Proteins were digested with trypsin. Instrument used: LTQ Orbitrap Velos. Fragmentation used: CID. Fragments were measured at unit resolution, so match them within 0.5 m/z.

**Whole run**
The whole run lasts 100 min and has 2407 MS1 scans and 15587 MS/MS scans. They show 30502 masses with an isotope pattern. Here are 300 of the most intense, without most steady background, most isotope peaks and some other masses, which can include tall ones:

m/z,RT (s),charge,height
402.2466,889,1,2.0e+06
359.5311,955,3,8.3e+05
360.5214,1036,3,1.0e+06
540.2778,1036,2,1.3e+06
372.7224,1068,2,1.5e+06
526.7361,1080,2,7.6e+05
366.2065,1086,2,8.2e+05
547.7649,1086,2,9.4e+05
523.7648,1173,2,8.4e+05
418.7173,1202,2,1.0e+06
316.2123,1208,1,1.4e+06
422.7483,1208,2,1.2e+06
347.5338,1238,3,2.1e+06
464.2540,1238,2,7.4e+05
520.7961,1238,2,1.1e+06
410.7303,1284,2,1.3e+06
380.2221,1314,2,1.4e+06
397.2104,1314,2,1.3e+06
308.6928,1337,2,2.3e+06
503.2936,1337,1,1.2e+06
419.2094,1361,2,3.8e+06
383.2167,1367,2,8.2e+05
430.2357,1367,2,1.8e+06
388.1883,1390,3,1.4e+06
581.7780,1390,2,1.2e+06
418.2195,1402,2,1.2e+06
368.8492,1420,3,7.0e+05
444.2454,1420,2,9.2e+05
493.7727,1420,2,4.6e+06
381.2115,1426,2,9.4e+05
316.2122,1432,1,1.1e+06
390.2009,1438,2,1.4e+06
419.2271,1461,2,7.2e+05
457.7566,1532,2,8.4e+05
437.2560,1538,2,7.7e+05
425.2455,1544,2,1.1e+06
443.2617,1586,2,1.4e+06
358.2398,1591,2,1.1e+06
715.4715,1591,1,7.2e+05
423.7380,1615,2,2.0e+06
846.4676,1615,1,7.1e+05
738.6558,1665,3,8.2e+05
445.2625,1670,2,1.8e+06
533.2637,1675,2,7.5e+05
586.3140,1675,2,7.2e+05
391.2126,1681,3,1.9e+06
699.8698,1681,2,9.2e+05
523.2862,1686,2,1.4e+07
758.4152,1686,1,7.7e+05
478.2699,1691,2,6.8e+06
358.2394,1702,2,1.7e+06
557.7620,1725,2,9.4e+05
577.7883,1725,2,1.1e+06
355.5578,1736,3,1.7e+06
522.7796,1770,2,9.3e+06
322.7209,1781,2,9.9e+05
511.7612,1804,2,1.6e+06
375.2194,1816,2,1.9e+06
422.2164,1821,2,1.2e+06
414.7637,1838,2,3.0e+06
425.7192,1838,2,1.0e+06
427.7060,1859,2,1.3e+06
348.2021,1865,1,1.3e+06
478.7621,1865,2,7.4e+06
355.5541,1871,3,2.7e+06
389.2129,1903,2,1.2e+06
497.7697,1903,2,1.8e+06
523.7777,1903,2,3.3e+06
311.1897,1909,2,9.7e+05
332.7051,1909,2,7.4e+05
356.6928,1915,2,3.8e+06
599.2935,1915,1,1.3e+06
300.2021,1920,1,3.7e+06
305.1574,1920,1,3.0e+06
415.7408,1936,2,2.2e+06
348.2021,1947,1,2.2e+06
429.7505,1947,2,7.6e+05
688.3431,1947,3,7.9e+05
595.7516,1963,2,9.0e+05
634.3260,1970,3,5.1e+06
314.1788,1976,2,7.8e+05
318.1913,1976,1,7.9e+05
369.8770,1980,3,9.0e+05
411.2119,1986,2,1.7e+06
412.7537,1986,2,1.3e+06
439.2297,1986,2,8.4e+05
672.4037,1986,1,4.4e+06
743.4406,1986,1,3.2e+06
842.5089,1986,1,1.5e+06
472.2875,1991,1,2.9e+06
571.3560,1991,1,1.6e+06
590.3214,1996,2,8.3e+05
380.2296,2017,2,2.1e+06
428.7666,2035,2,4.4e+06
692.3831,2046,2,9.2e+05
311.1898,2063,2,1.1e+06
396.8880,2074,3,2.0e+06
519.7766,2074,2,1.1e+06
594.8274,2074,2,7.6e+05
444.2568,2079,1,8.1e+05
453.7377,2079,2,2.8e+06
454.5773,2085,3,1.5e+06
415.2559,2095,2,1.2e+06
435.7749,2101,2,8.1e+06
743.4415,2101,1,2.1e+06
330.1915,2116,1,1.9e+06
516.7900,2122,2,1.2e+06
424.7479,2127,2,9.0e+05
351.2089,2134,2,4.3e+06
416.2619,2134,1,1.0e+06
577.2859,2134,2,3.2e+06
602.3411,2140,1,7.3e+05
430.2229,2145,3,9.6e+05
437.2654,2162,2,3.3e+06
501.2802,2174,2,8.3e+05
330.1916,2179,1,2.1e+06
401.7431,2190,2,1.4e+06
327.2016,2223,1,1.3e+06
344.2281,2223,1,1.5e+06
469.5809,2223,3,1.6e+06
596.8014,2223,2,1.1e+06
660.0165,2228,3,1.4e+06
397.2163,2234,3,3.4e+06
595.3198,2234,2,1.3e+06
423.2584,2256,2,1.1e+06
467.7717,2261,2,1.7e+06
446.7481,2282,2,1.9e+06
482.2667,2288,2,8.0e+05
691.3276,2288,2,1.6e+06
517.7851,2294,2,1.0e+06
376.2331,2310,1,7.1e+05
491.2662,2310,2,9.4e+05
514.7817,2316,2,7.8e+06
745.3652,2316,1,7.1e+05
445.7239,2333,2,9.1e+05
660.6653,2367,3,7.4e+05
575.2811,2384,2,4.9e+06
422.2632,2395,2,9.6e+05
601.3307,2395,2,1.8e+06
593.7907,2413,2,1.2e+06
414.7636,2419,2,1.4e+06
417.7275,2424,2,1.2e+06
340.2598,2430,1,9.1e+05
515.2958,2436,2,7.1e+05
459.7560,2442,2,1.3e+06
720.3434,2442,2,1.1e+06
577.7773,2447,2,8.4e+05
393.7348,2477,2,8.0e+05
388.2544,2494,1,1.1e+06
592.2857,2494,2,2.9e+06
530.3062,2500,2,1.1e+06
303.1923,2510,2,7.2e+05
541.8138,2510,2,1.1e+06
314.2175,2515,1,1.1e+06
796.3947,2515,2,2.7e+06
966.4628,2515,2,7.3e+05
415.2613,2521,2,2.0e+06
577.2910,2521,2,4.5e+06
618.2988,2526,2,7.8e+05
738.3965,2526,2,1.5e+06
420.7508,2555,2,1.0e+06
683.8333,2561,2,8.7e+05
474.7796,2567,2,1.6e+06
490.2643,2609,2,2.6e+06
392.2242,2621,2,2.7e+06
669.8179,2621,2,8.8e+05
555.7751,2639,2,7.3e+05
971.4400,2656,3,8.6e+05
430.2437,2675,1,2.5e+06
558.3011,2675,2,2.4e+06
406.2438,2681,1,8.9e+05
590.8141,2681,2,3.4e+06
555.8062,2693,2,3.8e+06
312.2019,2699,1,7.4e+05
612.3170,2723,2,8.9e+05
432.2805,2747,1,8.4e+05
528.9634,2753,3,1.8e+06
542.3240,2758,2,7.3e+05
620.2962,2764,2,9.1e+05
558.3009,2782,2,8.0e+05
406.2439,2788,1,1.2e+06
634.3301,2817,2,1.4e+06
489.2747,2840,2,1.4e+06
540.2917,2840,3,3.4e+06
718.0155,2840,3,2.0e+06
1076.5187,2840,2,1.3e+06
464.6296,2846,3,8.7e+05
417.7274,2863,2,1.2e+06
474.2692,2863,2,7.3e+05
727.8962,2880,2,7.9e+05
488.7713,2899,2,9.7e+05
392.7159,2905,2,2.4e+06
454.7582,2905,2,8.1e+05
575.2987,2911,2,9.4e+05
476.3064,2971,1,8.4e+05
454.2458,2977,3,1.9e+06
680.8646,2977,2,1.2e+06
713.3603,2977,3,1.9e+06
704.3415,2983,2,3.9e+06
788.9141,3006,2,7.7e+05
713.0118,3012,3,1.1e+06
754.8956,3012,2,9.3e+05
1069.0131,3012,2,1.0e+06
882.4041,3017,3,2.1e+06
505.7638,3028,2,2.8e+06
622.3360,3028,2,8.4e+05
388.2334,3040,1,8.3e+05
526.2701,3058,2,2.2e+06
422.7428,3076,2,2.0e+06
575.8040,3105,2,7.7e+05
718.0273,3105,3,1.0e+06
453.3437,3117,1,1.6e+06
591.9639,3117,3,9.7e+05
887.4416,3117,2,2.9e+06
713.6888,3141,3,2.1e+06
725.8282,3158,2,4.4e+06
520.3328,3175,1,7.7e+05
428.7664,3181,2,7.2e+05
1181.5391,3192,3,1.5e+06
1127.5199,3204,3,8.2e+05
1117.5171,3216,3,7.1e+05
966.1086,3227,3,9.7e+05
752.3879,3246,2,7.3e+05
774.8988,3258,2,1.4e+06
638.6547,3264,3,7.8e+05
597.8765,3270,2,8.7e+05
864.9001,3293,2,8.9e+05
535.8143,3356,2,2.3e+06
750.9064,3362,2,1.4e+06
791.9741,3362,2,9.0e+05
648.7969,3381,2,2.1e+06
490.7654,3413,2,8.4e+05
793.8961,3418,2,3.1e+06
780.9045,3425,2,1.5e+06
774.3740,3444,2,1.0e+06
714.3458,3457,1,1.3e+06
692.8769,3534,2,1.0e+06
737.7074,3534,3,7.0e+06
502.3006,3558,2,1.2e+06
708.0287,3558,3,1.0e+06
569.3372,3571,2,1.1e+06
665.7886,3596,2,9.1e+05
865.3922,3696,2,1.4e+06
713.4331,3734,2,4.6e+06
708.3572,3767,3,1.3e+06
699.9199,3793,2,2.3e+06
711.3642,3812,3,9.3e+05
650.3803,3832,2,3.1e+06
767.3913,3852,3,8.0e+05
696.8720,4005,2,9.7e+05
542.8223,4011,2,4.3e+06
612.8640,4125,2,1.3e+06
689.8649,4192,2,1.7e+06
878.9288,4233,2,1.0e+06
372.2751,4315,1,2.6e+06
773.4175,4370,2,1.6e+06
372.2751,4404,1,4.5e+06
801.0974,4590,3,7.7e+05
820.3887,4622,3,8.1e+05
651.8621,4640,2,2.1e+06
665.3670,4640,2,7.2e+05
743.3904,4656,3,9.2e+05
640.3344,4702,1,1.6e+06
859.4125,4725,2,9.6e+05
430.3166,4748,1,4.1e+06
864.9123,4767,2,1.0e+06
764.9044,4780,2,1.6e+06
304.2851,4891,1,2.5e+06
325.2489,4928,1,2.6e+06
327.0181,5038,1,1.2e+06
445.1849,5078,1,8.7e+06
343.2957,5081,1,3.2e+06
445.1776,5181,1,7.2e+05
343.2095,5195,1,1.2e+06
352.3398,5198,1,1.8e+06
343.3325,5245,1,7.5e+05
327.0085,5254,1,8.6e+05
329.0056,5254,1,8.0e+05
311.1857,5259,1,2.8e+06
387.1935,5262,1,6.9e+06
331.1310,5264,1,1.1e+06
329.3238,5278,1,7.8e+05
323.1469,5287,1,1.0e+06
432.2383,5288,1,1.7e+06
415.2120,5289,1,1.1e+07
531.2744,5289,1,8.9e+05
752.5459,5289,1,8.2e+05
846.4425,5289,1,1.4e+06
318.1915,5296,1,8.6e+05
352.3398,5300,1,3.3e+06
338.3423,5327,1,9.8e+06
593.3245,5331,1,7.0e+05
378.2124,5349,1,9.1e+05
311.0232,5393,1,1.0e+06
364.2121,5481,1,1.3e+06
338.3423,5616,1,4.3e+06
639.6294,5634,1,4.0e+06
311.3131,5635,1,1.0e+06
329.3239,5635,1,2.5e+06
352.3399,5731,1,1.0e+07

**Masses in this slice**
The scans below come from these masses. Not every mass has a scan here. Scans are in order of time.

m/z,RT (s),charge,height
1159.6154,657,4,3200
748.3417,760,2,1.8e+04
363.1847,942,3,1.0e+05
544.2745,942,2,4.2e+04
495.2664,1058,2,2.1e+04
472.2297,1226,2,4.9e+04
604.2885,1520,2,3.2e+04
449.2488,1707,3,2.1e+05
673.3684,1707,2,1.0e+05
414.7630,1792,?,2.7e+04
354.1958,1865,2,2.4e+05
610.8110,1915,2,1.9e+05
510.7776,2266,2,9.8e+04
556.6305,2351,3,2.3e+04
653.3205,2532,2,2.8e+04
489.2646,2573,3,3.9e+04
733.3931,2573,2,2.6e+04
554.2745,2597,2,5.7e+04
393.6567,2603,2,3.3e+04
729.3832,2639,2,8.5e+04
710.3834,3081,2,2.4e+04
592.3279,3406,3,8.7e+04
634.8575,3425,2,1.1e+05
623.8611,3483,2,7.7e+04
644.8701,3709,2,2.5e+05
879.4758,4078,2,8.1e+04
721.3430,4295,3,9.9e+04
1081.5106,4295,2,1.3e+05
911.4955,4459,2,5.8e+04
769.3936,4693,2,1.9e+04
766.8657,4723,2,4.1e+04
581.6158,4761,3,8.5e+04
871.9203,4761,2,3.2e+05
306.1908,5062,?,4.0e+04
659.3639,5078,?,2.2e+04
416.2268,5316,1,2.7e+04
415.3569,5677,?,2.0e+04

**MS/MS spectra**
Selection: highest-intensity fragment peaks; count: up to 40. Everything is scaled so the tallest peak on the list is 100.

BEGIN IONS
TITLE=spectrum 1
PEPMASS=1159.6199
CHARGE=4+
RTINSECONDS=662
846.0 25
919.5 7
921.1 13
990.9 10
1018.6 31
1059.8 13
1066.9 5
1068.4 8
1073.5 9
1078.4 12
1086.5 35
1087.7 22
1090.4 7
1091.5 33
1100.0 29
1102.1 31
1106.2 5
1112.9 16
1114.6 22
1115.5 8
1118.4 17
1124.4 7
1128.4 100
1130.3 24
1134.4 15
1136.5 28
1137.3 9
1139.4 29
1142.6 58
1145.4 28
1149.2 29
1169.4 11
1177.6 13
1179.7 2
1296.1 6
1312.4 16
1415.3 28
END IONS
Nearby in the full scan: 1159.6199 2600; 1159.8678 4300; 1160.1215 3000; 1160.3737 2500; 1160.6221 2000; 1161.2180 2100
Ions assigned: -
Match: none found

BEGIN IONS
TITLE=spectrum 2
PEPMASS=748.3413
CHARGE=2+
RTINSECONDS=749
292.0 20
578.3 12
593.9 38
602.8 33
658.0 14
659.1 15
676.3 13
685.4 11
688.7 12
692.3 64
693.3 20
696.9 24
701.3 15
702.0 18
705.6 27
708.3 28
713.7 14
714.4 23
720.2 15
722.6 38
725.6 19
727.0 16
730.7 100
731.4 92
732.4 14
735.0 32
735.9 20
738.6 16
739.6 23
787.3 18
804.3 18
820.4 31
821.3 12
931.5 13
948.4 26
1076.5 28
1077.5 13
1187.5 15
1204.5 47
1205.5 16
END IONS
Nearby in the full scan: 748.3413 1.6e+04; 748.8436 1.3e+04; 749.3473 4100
Ions assigned: y5 at 578.3 | y7 +GG at 692.3 | y8 +Q at 820.4 | y9 +Q at 948.4 | y10 +Q at 1076.5 | y11 +Q at 1204.5 | y11++ at 602.8 | b2 +YQ at 292.0 | b5 +QQQ at 676.3 | b6 +Q at 804.3 | y9-NH3 at 931.5 | y11-NH3 at 1187.5 | y11-H2O++ at 593.9 | b6-NH3 at 787.3 | prec-H2O++ at 739.6 | y7 13C at 693.3 | y8 13C at 821.3 | y10 13C at 1077.5 | y11 13C at 1205.5
Match: YQQQQQGGSQSQ(+0.98)K
Assignment confidence: 0.55
Alternatives: YQQQQQGGSQ(+0.98)SQK, 0.45

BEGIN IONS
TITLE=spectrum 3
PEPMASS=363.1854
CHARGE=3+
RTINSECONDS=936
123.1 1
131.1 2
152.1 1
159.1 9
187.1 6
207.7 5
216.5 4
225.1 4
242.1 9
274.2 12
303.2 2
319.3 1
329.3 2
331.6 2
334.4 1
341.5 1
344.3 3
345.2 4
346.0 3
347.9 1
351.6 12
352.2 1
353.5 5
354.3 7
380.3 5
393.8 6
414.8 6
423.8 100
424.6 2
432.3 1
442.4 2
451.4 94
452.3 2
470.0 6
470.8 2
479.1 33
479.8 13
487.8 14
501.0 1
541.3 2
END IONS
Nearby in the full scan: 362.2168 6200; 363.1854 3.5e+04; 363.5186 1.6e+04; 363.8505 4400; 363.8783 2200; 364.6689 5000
Ions assigned: y4++ at 274.2 | y5++ +D at 331.6 | y6++ +P at 380.3 | y7++ +S at 423.8 | y8++ +Q at 487.8 | b2 +LQ at 242.1 | b5 +SPD at 541.3 | b2-NH3 at 225.1
Match: LQSPDDERK
Assignment confidence: 0.99

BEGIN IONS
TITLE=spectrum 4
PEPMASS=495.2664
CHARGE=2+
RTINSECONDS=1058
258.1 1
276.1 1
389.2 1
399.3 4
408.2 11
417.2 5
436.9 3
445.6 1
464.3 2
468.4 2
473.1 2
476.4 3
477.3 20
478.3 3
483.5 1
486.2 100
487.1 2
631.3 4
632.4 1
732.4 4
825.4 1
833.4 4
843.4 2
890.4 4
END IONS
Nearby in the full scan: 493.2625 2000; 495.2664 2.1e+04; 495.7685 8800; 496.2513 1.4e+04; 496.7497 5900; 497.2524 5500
Ions assigned: y2 +EK at 276.1 | y3 +I at 389.2 | y5 +NQ at 631.3 | y6 +T at 732.4 | y7 +T at 833.4 | y7++ at 417.2 | y8 +G at 890.4 | b8 at 843.4 | y7-H2O++ at 408.2 | y8-H2O++ at 436.9 | b8-H2O at 825.4 | prec-H2O++ at 486.2 | y5 13C at 632.4
Match: VGTTNQIEK
Assignment confidence: 0.99

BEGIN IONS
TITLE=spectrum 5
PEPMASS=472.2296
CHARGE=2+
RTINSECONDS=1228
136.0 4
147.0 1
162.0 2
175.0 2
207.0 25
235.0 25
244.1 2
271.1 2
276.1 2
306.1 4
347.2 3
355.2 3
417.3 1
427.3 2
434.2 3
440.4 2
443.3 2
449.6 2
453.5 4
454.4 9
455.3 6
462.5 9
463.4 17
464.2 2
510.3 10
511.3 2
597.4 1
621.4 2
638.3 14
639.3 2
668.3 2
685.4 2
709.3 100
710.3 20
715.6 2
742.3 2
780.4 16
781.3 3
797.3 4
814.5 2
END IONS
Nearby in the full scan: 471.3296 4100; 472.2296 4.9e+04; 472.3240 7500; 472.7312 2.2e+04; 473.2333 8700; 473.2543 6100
Ions assigned: y2 +EK at 276.1 | y3 +A at 347.2 | y4 +Y at 510.3 | y5 +Q at 638.3 | y6 +A at 709.3 | y6++ at 355.2 | y7 +A at 780.4 | b2 +YA at 235.0 | b3 +A at 306.1 | b4 +Q at 434.2 | b6 +YA at 668.3 | b7 +E at 797.3 | a2 at 207.0 | prec-H2O++ at 463.4 | y4 13C at 511.3 | y5 13C at 639.3 | y6 13C at 710.3 | y7 13C at 781.3
Match: YAAQYAEK
Assignment confidence: 0.99

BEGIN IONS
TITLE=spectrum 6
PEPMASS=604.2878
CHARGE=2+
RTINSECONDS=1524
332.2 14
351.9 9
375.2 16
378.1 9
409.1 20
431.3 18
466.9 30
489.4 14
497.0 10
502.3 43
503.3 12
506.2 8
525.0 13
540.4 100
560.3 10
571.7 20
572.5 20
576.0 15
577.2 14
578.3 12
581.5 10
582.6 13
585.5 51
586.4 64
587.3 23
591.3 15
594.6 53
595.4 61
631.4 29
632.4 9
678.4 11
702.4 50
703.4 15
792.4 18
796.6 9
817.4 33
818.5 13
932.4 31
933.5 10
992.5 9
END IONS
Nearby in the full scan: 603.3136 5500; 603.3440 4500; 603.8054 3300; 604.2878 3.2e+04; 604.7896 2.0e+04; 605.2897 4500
Ions assigned: y3 +QKR at 431.3 | y4 +A at 502.3 | y5 +E at 631.4 | y6 +A at 702.4 | y6++ at 351.9 | y7 +D at 817.4 | y8 +D at 932.4 | y8++ at 466.9 | y9++ +F at 540.4 | y10++ +A at 576.0 | b5 at 506.2 | prec-H2O++ at 595.4 | y4 13C at 503.3 | y5 13C at 632.4 | y6 13C at 703.4 | y7 13C at 818.5 | y8 13C at 933.5
Match: GAFDDAEAQKR
Assignment confidence: 0.99

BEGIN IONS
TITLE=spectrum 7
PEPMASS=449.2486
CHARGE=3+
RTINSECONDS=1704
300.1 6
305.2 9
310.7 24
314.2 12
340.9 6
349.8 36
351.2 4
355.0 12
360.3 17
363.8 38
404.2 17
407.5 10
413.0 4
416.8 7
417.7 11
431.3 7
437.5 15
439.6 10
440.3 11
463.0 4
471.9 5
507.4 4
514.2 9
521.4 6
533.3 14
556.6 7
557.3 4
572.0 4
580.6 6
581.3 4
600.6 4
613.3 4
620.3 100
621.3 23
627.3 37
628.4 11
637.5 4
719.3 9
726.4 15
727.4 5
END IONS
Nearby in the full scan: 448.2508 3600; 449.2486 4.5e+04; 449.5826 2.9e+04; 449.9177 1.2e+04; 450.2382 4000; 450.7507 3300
Ions assigned: y3 +ASK at 305.2 | y4 +V at 404.2 | y5 +E at 533.3 | y6 +S at 620.3 | y6++ at 310.7 | y7 +V at 719.3 | y7++ at 360.3 | y8++ +L at 416.8 | b5 at 514.2 | b6 +L at 627.3 | b7 +V at 726.4 | b7++ at 363.8 | b8++ +S at 407.5 | b9++ +E at 471.9 | b10++ +V at 521.4 | b3 or b6++ at 314.2 | y6 13C at 621.3 | b6 13C at 628.4 | b7 13C at 727.4
Match: ANKAELVSEVASK
Assignment confidence: 0.99

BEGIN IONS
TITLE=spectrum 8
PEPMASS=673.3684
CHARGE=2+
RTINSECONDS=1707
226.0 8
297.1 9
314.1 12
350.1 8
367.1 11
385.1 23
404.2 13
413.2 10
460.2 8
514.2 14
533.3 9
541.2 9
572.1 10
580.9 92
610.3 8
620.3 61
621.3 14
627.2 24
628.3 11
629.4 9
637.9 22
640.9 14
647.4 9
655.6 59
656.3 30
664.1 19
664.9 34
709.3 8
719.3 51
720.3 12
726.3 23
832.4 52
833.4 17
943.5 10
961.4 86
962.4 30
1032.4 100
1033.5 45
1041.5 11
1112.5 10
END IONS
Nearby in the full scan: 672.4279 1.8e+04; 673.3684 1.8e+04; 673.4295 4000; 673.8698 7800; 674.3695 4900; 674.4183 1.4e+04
Same neutral mass as scan 7, at another charge and at about the same time. The peaks in common include that scan's b5, b6, b7, y4, y5, y6 and y7.
Ions assigned: y4 at 404.2 | y5 +E at 533.3 | y6 +S at 620.3 | y7 +V at 719.3 | y8 +L at 832.4 | y9 +E at 961.4 | y10 +A at 1032.4 | y11++ +K at 580.9 | y12++ +N at 637.9 | b3 +ANK at 314.1 | b4 +A at 385.1 | b5 +E at 514.2 | b6 +L at 627.2 | b7 +V at 726.3 | b10 +SEV at 1041.5 | b11 +A at 1112.5 | y9-H2O at 943.5 | b3-NH3 at 297.1 | b4-H2O at 367.1 | b6-NH3 at 610.3 | b7-NH3 at 709.3 | prec-H2O++ at 664.1 | y6 13C at 621.3 | b6 13C at 628.3 | y7 13C at 720.3 | y8 13C at 833.4 | y9 13C at 962.4 | y10 13C at 1033.5
Match: ANKAELVSEVASK
Assignment confidence: 0.99

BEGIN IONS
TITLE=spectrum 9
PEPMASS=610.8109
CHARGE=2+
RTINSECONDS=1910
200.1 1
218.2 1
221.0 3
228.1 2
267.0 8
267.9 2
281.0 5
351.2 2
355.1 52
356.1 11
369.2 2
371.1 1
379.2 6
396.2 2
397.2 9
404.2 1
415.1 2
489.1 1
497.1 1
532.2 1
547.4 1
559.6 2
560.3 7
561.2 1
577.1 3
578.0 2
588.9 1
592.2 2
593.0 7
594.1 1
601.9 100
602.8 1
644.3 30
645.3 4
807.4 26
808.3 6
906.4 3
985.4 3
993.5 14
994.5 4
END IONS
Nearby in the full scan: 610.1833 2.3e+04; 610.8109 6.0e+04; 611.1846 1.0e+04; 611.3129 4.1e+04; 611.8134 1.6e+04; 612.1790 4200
Ions assigned: y2 +AK at 218.2 | y6 at 644.3 | y7 +Y at 807.4 | y8 +V at 906.4 | y9 +S at 993.5 | b2 +QV at 228.1 | b5 +SVY at 577.1 | b4-H2O at 396.2 | b4-NH3 at 397.2 | b5-NH3 at 560.3 | b9-H2O at 985.4 | prec-H2O++ at 601.9 | b5-NH3 13C at 561.2 | y6 13C at 645.3 | y7 13C at 808.3 | y9 13C at 994.5
Match: QVSVYPAEEAK
Assignment confidence: 0.95

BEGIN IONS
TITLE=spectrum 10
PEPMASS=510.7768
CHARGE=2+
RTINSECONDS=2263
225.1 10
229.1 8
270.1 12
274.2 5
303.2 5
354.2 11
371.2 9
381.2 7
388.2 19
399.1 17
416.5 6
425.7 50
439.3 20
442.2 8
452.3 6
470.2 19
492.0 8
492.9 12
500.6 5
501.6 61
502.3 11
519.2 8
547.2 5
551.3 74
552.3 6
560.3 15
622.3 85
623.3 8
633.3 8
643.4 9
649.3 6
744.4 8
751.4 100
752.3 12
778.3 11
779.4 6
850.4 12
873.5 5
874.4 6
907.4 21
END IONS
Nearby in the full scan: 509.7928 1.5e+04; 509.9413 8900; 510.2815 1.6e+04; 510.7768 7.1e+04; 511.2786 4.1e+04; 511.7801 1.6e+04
Ions assigned: y2 +VR at 274.2 | y3 +N at 388.2 | y4 +Y at 551.3 | y5 +A at 622.3 | y6 +E at 751.4 | y7 +V at 850.4 | y7++ at 425.7 | y8 +G at 907.4 | b3 +LGV at 270.1 | b4 +E at 399.1 | b5 +A at 470.2 | b6 +Y at 633.3 | b4-H2O at 381.2 | b5-H2O at 452.3 | a5 at 442.2 | a4 or y3-NH3 at 371.2 | prec-H2O++ at 501.6 | y4 13C at 552.3 | y5 13C at 623.3 | y6 13C at 752.3
Match: LGVEAYNVR
Assignment confidence: 0.99

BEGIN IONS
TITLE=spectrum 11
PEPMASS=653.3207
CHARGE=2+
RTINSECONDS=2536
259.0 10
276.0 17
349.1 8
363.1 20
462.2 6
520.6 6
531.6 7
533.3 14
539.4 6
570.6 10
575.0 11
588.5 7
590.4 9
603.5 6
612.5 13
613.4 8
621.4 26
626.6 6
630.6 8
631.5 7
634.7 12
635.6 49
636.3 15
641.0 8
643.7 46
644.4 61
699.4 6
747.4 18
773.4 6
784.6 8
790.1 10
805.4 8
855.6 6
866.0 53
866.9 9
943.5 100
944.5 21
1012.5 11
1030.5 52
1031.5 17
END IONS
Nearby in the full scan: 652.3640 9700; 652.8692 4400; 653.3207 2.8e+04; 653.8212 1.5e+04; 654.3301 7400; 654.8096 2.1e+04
Ions assigned: y3 +SDK at 349.1 | y4 +L at 462.2 | y5 +A at 533.3 | y7 +VD at 747.4 | y9 +PV at 943.5 | y10 +S at 1030.5 | b2 +M(+15.99)Q at 276.0 | b3 +S at 363.1 | b7 at 773.4 | y10-H2O at 1012.5 | b2-NH3 at 259.0 | prec-H2O++ at 644.4 | y9 13C at 944.5 | y10 13C at 1031.5
Match: M(+15.99)QSPVVDALSDK
Assignment confidence: 0.99

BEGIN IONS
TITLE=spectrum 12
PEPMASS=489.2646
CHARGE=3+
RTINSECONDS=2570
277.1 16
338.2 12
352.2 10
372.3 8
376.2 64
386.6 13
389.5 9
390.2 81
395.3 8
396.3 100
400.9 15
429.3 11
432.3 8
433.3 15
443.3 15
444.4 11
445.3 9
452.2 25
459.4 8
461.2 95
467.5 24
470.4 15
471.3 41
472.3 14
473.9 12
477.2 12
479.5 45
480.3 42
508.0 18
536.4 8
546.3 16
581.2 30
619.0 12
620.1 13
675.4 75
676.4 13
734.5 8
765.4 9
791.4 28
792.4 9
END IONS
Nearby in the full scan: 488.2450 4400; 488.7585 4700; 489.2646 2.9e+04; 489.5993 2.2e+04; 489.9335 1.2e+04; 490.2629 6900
Ions assigned: y2 +YR at 338.2 | y3 +G at 395.3 | y4 +G at 452.2 | y5 +E at 581.2 | y7 +PI at 791.4 | y7++ at 396.3 | y8++ +E at 461.2 | b4 at 433.3 | b5 +I at 546.3 | b6 +E at 675.4 | b8++ +PI at 443.3 | b9++ +E at 508.0 | b10++ +G at 536.4 | b6 13C at 676.4 | y7 13C at 792.4
Match: HVPVIEPIEGGYR
Assignment confidence: 0.99

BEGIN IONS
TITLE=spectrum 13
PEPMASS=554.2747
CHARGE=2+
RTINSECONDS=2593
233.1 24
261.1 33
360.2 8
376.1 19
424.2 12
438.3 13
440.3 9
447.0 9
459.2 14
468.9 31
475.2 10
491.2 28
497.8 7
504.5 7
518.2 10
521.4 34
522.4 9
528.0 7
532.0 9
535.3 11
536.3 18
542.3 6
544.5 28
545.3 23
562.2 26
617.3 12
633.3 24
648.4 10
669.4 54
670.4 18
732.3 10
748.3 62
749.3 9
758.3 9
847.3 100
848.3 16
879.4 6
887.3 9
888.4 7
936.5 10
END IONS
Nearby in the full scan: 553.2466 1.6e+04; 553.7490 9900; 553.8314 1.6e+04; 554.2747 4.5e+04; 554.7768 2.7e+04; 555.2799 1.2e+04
Ions assigned: y4 at 376.1 | y5 +D at 491.2 | y6 +A at 562.2 | y7 +A at 633.3 | y8 +D at 748.3 | y9 +V at 847.3 | y9++ at 424.2 | y10++ +F at 497.8 | b2 +LF at 261.1 | b3 +V at 360.2 | b4 +D at 475.2 | b6 +AA at 617.3 | b7 +D at 732.3 | a2 at 233.1 | a5 at 518.2 | y8 13C at 749.3 | y9 13C at 848.3
Match: LFVDAADGSGR
Assignment confidence: 0.99

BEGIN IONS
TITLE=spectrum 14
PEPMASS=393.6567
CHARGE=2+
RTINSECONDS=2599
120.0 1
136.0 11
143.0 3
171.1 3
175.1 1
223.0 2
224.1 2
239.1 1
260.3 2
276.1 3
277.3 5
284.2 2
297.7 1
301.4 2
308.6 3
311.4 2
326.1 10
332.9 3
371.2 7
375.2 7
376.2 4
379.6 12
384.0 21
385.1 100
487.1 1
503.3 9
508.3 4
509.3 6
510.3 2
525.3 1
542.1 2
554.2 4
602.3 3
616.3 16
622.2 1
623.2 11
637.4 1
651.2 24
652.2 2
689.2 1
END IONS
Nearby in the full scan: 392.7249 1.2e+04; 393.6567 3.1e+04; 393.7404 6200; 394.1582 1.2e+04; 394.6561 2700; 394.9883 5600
Ions assigned: -
Match: none found

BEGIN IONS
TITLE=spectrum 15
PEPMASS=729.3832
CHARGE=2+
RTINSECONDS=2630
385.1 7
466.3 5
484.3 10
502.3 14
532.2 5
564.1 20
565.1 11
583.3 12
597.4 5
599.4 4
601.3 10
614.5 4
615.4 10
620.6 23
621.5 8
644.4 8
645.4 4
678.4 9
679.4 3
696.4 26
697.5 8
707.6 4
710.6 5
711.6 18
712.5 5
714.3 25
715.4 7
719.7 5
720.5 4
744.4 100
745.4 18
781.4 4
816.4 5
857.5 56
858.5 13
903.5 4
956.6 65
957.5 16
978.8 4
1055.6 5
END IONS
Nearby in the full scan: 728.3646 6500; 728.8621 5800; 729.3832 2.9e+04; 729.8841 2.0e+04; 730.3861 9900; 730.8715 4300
Ions assigned: y5 at 532.2 | y7 +PD at 744.4 | y8 +L at 857.5 | y9 +V at 956.6 | y10 +V at 1055.6 | b5 at 502.3 | b6 +V at 601.3 | b7 +L at 714.3 | b4-H2O at 385.1 | b5-H2O at 484.3 | b6-H2O at 583.3 | b7-H2O at 696.4 | b7-H2O 13C at 697.5 | b7 13C at 715.4 | y7 13C at 745.4 | y8 13C at 858.5 | y9 13C at 957.5
Match: VDSTVVLPDNAATR
Assignment confidence: 0.90

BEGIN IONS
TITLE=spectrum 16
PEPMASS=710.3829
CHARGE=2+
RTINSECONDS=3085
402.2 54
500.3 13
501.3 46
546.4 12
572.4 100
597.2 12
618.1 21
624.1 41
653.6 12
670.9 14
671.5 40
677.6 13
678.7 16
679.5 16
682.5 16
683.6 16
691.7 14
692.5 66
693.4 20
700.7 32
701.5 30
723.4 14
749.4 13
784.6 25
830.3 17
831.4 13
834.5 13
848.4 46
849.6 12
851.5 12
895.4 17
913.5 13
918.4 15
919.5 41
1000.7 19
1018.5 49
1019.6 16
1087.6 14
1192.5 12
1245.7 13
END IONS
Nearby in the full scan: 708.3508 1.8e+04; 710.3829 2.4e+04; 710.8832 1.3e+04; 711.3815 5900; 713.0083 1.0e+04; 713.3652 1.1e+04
Ions assigned: y3 +QVR at 402.2 | y4 +V at 501.3 | y5 +A at 572.4 | y6 +V at 671.5 | y7 +L at 784.6 | y8 +E at 913.5 | y9 +S at 1000.7 | y10 +S at 1087.6 | y11++ +F at 618.1 | b7 at 749.4 | b8 +V at 848.4 | b9 +A at 919.5 | b10 +V at 1018.5 | b12 +QV at 1245.7 | b10 13C at 1019.6
Match: GQFSSELVAVQVR
Assignment confidence: 0.99

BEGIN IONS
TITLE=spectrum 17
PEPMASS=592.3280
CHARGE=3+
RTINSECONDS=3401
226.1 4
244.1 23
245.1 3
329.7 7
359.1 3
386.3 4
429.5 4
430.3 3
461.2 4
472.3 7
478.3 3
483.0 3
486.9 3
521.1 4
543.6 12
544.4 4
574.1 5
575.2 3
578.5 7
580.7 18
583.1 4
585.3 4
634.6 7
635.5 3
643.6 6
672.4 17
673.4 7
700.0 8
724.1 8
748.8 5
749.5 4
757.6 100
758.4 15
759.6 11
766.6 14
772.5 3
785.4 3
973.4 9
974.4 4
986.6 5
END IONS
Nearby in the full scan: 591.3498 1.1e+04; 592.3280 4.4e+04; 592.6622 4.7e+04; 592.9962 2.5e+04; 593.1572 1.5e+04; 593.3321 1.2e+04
Ions assigned: y2 +PK at 244.1 | y3 +D at 359.1 | y4 +I at 472.3 | y5 +L at 585.3 | y6 +S at 672.4 | y7 +L at 785.4 | y9 +SN at 986.6 | y13++ at 724.1 | b14++ at 766.6 | b7-NH3 at 772.5 | b9-NH3 at 973.4 | b14-H2O++ at 757.6 | y6 13C at 673.4 | b9-NH3 13C at 974.4
Match: QEAPIHISNLSLIDPK
Assignment confidence: 0.99

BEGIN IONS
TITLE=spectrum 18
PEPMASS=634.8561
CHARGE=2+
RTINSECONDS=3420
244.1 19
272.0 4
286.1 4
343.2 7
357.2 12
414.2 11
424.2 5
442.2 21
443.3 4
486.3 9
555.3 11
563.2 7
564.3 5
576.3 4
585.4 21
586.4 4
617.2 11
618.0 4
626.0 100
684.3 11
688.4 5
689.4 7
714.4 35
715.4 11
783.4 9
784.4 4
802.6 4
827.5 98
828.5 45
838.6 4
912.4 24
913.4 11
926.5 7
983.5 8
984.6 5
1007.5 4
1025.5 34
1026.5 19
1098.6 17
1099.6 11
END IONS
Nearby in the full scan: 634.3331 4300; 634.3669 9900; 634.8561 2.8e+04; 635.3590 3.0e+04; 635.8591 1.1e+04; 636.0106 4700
Ions assigned: y2 +PK at 244.1 | y3 +I at 357.2 | y4 +E at 486.3 | y5 +V at 585.4 | y6 +E at 714.4 | y7 +L at 827.5 | y8 +V at 926.5 | y9 +G at 983.5 | y10 +D at 1098.6 | b3 +VAD at 286.1 | b4 +G at 343.2 | b5 +V at 442.2 | b6 +L at 555.3 | b7 +E at 684.3 | b8 +V at 783.4 | b9 +E at 912.4 | b10 +I at 1025.5 | y11-H2O++ at 576.3 | b5-H2O at 424.2 | b10-H2O at 1007.5 | a5 or y7++ at 414.2 | prec-H2O++ at 626.0 | b5 13C at 443.3 | y5 13C at 586.4 | y6 13C at 715.4 | b8 13C at 784.4 | y7 13C at 828.5 | b9 13C at 913.4 | y9 13C at 984.6 | b10 13C at 1026.5 | y10 13C at 1099.6
Match: VADGVLEVEIPK
Assignment confidence: 0.99

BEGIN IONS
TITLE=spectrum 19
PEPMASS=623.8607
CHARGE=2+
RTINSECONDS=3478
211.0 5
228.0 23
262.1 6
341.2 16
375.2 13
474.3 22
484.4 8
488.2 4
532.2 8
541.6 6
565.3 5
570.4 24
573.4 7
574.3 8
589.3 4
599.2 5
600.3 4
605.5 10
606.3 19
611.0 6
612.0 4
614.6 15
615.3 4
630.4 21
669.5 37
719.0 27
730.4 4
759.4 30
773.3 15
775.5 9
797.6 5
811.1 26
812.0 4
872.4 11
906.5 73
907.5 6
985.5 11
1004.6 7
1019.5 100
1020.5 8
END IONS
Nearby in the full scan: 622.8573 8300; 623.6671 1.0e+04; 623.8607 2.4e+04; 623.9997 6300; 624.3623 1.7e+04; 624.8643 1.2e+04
Ions assigned: y2 +SR at 262.1 | y3 +I at 375.2 | y4 +V at 474.3 | y5 +V at 573.4 | y6 +G at 630.4 | y7 +E at 759.4 | y8 +F at 906.5 | y9 +I at 1019.5 | y10++ +Q at 574.3 | b2 +VQ at 228.0 | b3 +I at 341.2 | b4 +F at 488.2 | b7 +EGV at 773.3 | b8 +V at 872.4 | b9 +I at 985.5 | y10-H2O++ at 565.3 | b2-NH3 at 211.0 | b5-H2O at 599.2 | a5 at 589.3 | prec-H2O++ at 614.6 | y8 13C at 907.5 | y9 13C at 1020.5
Match: VQIFEGVVISR
Assignment confidence: 0.99

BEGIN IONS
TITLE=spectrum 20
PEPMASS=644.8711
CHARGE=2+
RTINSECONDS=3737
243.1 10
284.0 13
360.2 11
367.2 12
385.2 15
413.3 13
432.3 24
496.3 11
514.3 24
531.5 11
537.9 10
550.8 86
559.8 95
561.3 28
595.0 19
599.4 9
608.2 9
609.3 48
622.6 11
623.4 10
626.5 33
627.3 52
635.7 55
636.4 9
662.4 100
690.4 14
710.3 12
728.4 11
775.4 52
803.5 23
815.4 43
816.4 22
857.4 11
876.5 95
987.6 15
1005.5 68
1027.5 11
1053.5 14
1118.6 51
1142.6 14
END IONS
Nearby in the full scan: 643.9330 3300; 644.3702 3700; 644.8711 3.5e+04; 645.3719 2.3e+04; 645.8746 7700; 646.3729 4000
Ions assigned: -
Match: unknown

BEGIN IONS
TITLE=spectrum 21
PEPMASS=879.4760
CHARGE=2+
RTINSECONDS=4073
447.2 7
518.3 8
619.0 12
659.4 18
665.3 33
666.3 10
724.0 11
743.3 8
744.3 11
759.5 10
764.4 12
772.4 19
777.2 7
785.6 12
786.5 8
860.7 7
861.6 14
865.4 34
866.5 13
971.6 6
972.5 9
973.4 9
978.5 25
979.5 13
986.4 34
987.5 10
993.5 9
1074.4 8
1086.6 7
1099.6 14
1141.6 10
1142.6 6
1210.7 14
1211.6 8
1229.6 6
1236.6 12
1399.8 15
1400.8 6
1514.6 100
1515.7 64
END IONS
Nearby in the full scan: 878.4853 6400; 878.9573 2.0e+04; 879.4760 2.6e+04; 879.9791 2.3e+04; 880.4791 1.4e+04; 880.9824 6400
Compared with scan 17, the neutral mass is about 17.02 Da lighter. Shared peaks include scan 17's y7, y9 and y13++.
Ions assigned: y7 at 785.6 | y9 +SN at 986.4 | y10 +I at 1099.6 | y11 +H at 1236.6 | y11++ at 619.0 | y13++ +PI at 724.0 | y14++ +A at 759.5 | b6 at 659.4 | b7 +I at 772.4 | b9 +SN at 973.4 | b10 +L at 1086.6 | b13 +SLI at 1399.8 | b14 +D at 1514.6 | a7 at 744.3 | y7 13C at 786.5 | y9 13C at 987.5 | b13 13C at 1400.8 | b14 13C at 1515.7
Match: (-17.03)-QEAPIHISNLSLIDPK
Assignment confidence: 0.99

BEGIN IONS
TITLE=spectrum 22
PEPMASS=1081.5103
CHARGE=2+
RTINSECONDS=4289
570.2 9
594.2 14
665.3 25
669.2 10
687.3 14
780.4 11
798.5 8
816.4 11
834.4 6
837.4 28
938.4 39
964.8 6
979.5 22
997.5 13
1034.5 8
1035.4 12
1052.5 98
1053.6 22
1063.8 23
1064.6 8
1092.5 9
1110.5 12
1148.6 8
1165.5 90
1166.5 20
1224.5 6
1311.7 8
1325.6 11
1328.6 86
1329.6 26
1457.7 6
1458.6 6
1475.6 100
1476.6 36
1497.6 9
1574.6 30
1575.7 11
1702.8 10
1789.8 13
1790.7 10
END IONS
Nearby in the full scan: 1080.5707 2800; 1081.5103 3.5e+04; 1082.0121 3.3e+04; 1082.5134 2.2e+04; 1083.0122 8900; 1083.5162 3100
Ions assigned: y5 at 594.2 | y6 +A at 665.3 | y7 +D at 780.4 | y8 +G at 837.4 | y9 +T at 938.4 | y10 +N at 1052.5 | y11 +L at 1165.5 | y12 +Y at 1328.6 | y13 +F at 1475.6 | y14 +V at 1574.6 | y15 +Q at 1702.8 | y16 +S at 1789.8 | b7 at 687.3 | b8 +F at 834.4 | b9 +Y at 997.5 | b10 +L at 1110.5 | b11 +N at 1224.5 | b12 +T at 1325.6 | b14 +GD at 1497.6 | y10-NH3 at 1035.4 | y11-NH3 at 1148.6 | y12-NH3 at 1311.7 | y13-H2O at 1457.7 | y13-NH3 at 1458.6 | b6-H2O at 570.2 | b7-H2O at 669.2 | b8-H2O at 816.4 | b9-H2O at 979.5 | b10-H2O at 1092.5 | y10 13C at 1053.6 | y11 13C at 1166.5 | y12 13C at 1329.6 | y13 13C at 1476.6 | y14 13C at 1575.7 | y16 13C at 1790.7
Match: TN(+0.98)GVSQVFYLNTGDASNFAR
Assignment confidence: 0.90

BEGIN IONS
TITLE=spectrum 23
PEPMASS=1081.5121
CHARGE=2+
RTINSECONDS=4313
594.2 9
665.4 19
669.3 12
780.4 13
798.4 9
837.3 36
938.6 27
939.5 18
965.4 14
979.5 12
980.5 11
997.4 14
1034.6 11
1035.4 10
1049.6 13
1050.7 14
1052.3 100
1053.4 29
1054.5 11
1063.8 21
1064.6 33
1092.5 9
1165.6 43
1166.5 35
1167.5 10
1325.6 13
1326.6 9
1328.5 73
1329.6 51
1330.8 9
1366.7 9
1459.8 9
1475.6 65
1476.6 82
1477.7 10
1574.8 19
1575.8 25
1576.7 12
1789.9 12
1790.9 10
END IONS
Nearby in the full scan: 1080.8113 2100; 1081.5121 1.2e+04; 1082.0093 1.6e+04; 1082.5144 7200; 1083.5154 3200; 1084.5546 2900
The same precursor as scan 22 and at about the same time. Recurring here: scan 22's y8, y9, y10, y11, y12, y13, y14 and y16.
Ions assigned: y5 at 594.2 | y6 +A at 665.4 | y7 +D at 780.4 | y8 +G at 837.3 | y9 +T at 938.6 | y10 +N at 1052.3 | y11 +L at 1165.6 | y12 +Y at 1328.5 | y13 +F at 1475.6 | y14 +V at 1574.8 | y16 +SQ at 1789.9 | b9 at 997.4 | b12 +LNT at 1325.6 | b7-H2O at 669.3 | b9-H2O at 979.5 | b10-H2O at 1092.5 | y9 13C at 939.5 | y10 13C at 1053.4 | y11 13C at 1166.5 | b12 13C at 1326.6 | y12 13C at 1329.6 | y16 13C at 1790.9
Match: TN(+0.98)GVSQVFYLNTGDASNFAR
Assignment confidence: 0.85
Alternatives: TNGVSQ(+0.98)VFYLNTGDASNFAR, 0.10

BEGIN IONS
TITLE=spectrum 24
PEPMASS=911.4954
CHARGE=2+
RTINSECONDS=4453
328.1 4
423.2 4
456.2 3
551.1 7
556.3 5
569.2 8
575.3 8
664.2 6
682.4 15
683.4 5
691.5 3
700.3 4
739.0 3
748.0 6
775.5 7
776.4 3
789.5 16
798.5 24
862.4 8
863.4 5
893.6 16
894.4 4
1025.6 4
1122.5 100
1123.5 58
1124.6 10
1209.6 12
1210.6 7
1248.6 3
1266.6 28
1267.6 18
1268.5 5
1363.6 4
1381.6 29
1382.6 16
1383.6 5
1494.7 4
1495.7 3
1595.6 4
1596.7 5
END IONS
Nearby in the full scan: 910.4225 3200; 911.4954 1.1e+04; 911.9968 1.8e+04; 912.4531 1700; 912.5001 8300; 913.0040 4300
Ions assigned: y5 at 575.3 | y7 +SL at 775.5 | y8 +S at 862.4 | y9 +Y at 1025.6 | y10 +P at 1122.5 | y11 +S at 1209.6 | y12 +G at 1266.6 | y13 +D at 1381.6 | y13++ at 691.5 | y14 +I at 1494.7 | y14++ at 748.0 | y15 +T at 1595.6 | y15++ at 798.5 | b3 +LIT at 328.1 | b5 +ID at 556.3 | b7 +GS at 700.3 | y12-H2O at 1248.6 | y13-H2O at 1363.6 | y14-H2O++ at 739.0 | y15-H2O++ at 789.5 | b4-H2O at 423.2 | b7-H2O or y13-H2O++ at 682.4 | y7 13C at 776.4 | y8 13C at 863.4 | y10 13C at 1123.5 | y11 13C at 1210.6 | y12 13C at 1267.6 | y13 13C at 1382.6 | y14 13C at 1495.7 | y15 13C at 1596.7
Match: LITIDGSPYSSLSEVLK
Assignment confidence: 0.99

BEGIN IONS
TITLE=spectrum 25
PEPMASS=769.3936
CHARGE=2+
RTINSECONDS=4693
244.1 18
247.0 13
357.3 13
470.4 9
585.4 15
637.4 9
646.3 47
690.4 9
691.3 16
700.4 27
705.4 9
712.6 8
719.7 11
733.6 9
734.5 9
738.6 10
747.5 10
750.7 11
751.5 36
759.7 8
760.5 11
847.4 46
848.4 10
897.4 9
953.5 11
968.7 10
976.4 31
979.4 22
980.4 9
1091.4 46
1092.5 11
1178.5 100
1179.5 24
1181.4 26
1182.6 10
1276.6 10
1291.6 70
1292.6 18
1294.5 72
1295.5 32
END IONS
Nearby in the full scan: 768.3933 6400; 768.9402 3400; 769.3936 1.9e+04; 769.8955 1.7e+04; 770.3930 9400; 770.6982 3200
Ions assigned: y2 +PK at 244.1 | y3 +L at 357.3 | y4 +L at 470.4 | y5 +D at 585.4 | y6 +D at 700.4 | y7 +F at 847.4 | y8 +E at 976.4 | y9 +D at 1091.4 | y10 +S at 1178.5 | y11 +I at 1291.6 | y11++ at 646.3 | b2 +VF at 247.0 | b6 at 691.3 | b8 +FD at 953.5 | b10 +DL at 1181.4 | b11 +L at 1294.5 | y11-H2O++ at 637.4 | b11-H2O at 1276.6 | prec-H2O++ at 760.5 | y7 13C at 848.4 | y9 13C at 1092.5 | y10 13C at 1179.5 | b10 13C at 1182.6 | y11 13C at 1292.6 | b11 13C at 1295.5
Match: VFISDEFDDLLPK
Assignment confidence: 0.99

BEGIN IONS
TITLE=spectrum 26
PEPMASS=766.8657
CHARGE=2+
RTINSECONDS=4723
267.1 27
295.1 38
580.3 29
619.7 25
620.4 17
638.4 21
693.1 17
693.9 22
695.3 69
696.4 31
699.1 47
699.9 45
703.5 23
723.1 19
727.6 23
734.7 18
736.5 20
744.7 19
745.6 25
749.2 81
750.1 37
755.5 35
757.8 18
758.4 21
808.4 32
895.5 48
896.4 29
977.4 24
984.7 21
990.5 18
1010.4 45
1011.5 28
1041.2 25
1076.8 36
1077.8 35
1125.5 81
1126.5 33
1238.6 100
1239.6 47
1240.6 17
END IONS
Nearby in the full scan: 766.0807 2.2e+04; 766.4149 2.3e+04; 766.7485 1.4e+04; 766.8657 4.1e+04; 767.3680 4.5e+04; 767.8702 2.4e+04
Ions assigned: y4 at 580.3 | y5 +D at 695.3 | y6 +L at 808.4 | y7 +S at 895.5 | y8 +D at 1010.4 | y9 +D at 1125.5 | y10 +L at 1238.6 | y10++ at 619.7 | b2 +FF at 295.1 | b5 +LDD at 638.4 | a2 at 267.1 | prec-H2O++ at 757.8 | y5 13C at 696.4 | y7 13C at 896.4 | y8 13C at 1011.5 | y9 13C at 1126.5 | y10 13C at 1239.6
Match: FFLDDSLDYLER
Assignment confidence: 0.99

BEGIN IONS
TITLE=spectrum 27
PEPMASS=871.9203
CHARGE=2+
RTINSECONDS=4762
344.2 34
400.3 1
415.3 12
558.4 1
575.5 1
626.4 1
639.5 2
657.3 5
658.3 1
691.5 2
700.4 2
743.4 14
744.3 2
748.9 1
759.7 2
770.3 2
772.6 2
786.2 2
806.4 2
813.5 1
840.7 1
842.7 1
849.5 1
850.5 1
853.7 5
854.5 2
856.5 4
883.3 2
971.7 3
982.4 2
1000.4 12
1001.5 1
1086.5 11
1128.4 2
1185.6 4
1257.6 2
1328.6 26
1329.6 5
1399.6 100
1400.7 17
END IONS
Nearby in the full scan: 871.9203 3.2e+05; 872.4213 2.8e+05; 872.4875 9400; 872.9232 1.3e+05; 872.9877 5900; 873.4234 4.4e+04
Ions assigned: y3 +PEV at 344.2 | y4 +A at 415.3 | y7 +KEA at 743.4 | y8 +I at 856.5 | y9 +D at 971.7 | y10 +D at 1086.5 | y11 +V at 1185.6 | b6 at 657.3 | b9 +DDI at 1000.4 | b11 +KE at 1257.6 | b12 +A at 1328.6 | b13 +A at 1399.6 | b13++ at 700.4 | b9-H2O at 982.4 | b13-H2O++ at 691.5 | b6 13C at 658.3 | b9 13C at 1001.5 | b12 13C at 1329.6 | b13 13C at 1400.7
Match: DVDDLVDDIKEAAPEV
Assignment confidence: 0.99

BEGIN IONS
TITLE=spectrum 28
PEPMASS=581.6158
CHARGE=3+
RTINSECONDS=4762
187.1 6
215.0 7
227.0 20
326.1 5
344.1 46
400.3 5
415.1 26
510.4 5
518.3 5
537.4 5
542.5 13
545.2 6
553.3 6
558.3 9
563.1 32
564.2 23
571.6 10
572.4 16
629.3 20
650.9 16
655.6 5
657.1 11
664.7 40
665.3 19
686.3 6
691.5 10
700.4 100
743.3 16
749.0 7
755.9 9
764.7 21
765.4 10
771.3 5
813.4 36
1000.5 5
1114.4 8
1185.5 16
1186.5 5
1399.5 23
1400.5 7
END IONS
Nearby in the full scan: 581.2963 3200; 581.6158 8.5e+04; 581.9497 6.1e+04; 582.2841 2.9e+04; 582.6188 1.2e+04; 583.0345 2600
The same neutral mass as scan 27, in a different charge state and at about the same time. Recurring here: scan 27's b6, b9, b13, b13++, y3, y4, y7 and y11.
Ions assigned: y3 +PEV at 344.1 | y4 +A at 415.1 | y7 +KEA at 743.3 | y11 at 1185.5 | y14++ +DDL at 764.7 | b2 +DV at 215.0 | b5 +DDL at 558.3 | b6 +V at 657.1 | b9 +DDI at 1000.5 | b11++ +KE at 629.3 | b12++ +A at 664.7 | b13 +A at 1399.5 | b13++ at 700.4 | b14++ +P at 749.0 | b15++ +E at 813.4 | y3-H2O at 326.1 | y14-H2O++ at 755.9 | b12-H2O++ at 655.6 | b13-H2O++ at 691.5 | a2 at 187.1 | y11 13C at 1186.5 | b13 13C at 1400.5
Match: DVDDLVDDIKEAAPEV
Assignment confidence: 0.99

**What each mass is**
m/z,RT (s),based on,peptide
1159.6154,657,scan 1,unassigned
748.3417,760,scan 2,YQQQQQGGSQSQ(+0.98)K (site uncertain)
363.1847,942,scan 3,LQSPDDERK
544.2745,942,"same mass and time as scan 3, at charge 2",LQSPDDERK
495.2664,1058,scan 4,VGTTNQIEK
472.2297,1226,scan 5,YAAQYAEK
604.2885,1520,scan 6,GAFDDAEAQKR
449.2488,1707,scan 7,ANKAELVSEVASK
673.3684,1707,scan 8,ANKAELVSEVASK
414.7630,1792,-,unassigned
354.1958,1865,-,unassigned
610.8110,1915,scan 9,QVSVYPAEEAK
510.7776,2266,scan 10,LGVEAYNVR
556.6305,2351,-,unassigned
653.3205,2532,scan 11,M(+15.99)QSPVVDALSDK
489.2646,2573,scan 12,HVPVIEPIEGGYR
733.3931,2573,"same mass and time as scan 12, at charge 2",HVPVIEPIEGGYR
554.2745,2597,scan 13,LFVDAADGSGR
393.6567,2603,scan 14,unassigned
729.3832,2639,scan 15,VDSTVVLPDNAATR
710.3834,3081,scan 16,GQFSSELVAVQVR
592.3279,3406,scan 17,QEAPIHISNLSLIDPK
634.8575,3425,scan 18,VADGVLEVEIPK
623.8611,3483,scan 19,VQIFEGVVISR
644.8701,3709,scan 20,unassigned
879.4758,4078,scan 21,(-17.03)-QEAPIHISNLSLIDPK
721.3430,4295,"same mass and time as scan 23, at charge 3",TN(+0.98)GVSQVFYLNTGDASNFAR (site uncertain)
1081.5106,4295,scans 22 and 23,TN(+0.98)GVSQVFYLNTGDASNFAR
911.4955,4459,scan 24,LITIDGSPYSSLSEVLK
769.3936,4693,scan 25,VFISDEFDDLLPK
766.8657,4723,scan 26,FFLDDSLDYLER
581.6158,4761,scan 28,DVDDLVDDIKEAAPEV
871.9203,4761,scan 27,DVDDLVDDIKEAAPEV
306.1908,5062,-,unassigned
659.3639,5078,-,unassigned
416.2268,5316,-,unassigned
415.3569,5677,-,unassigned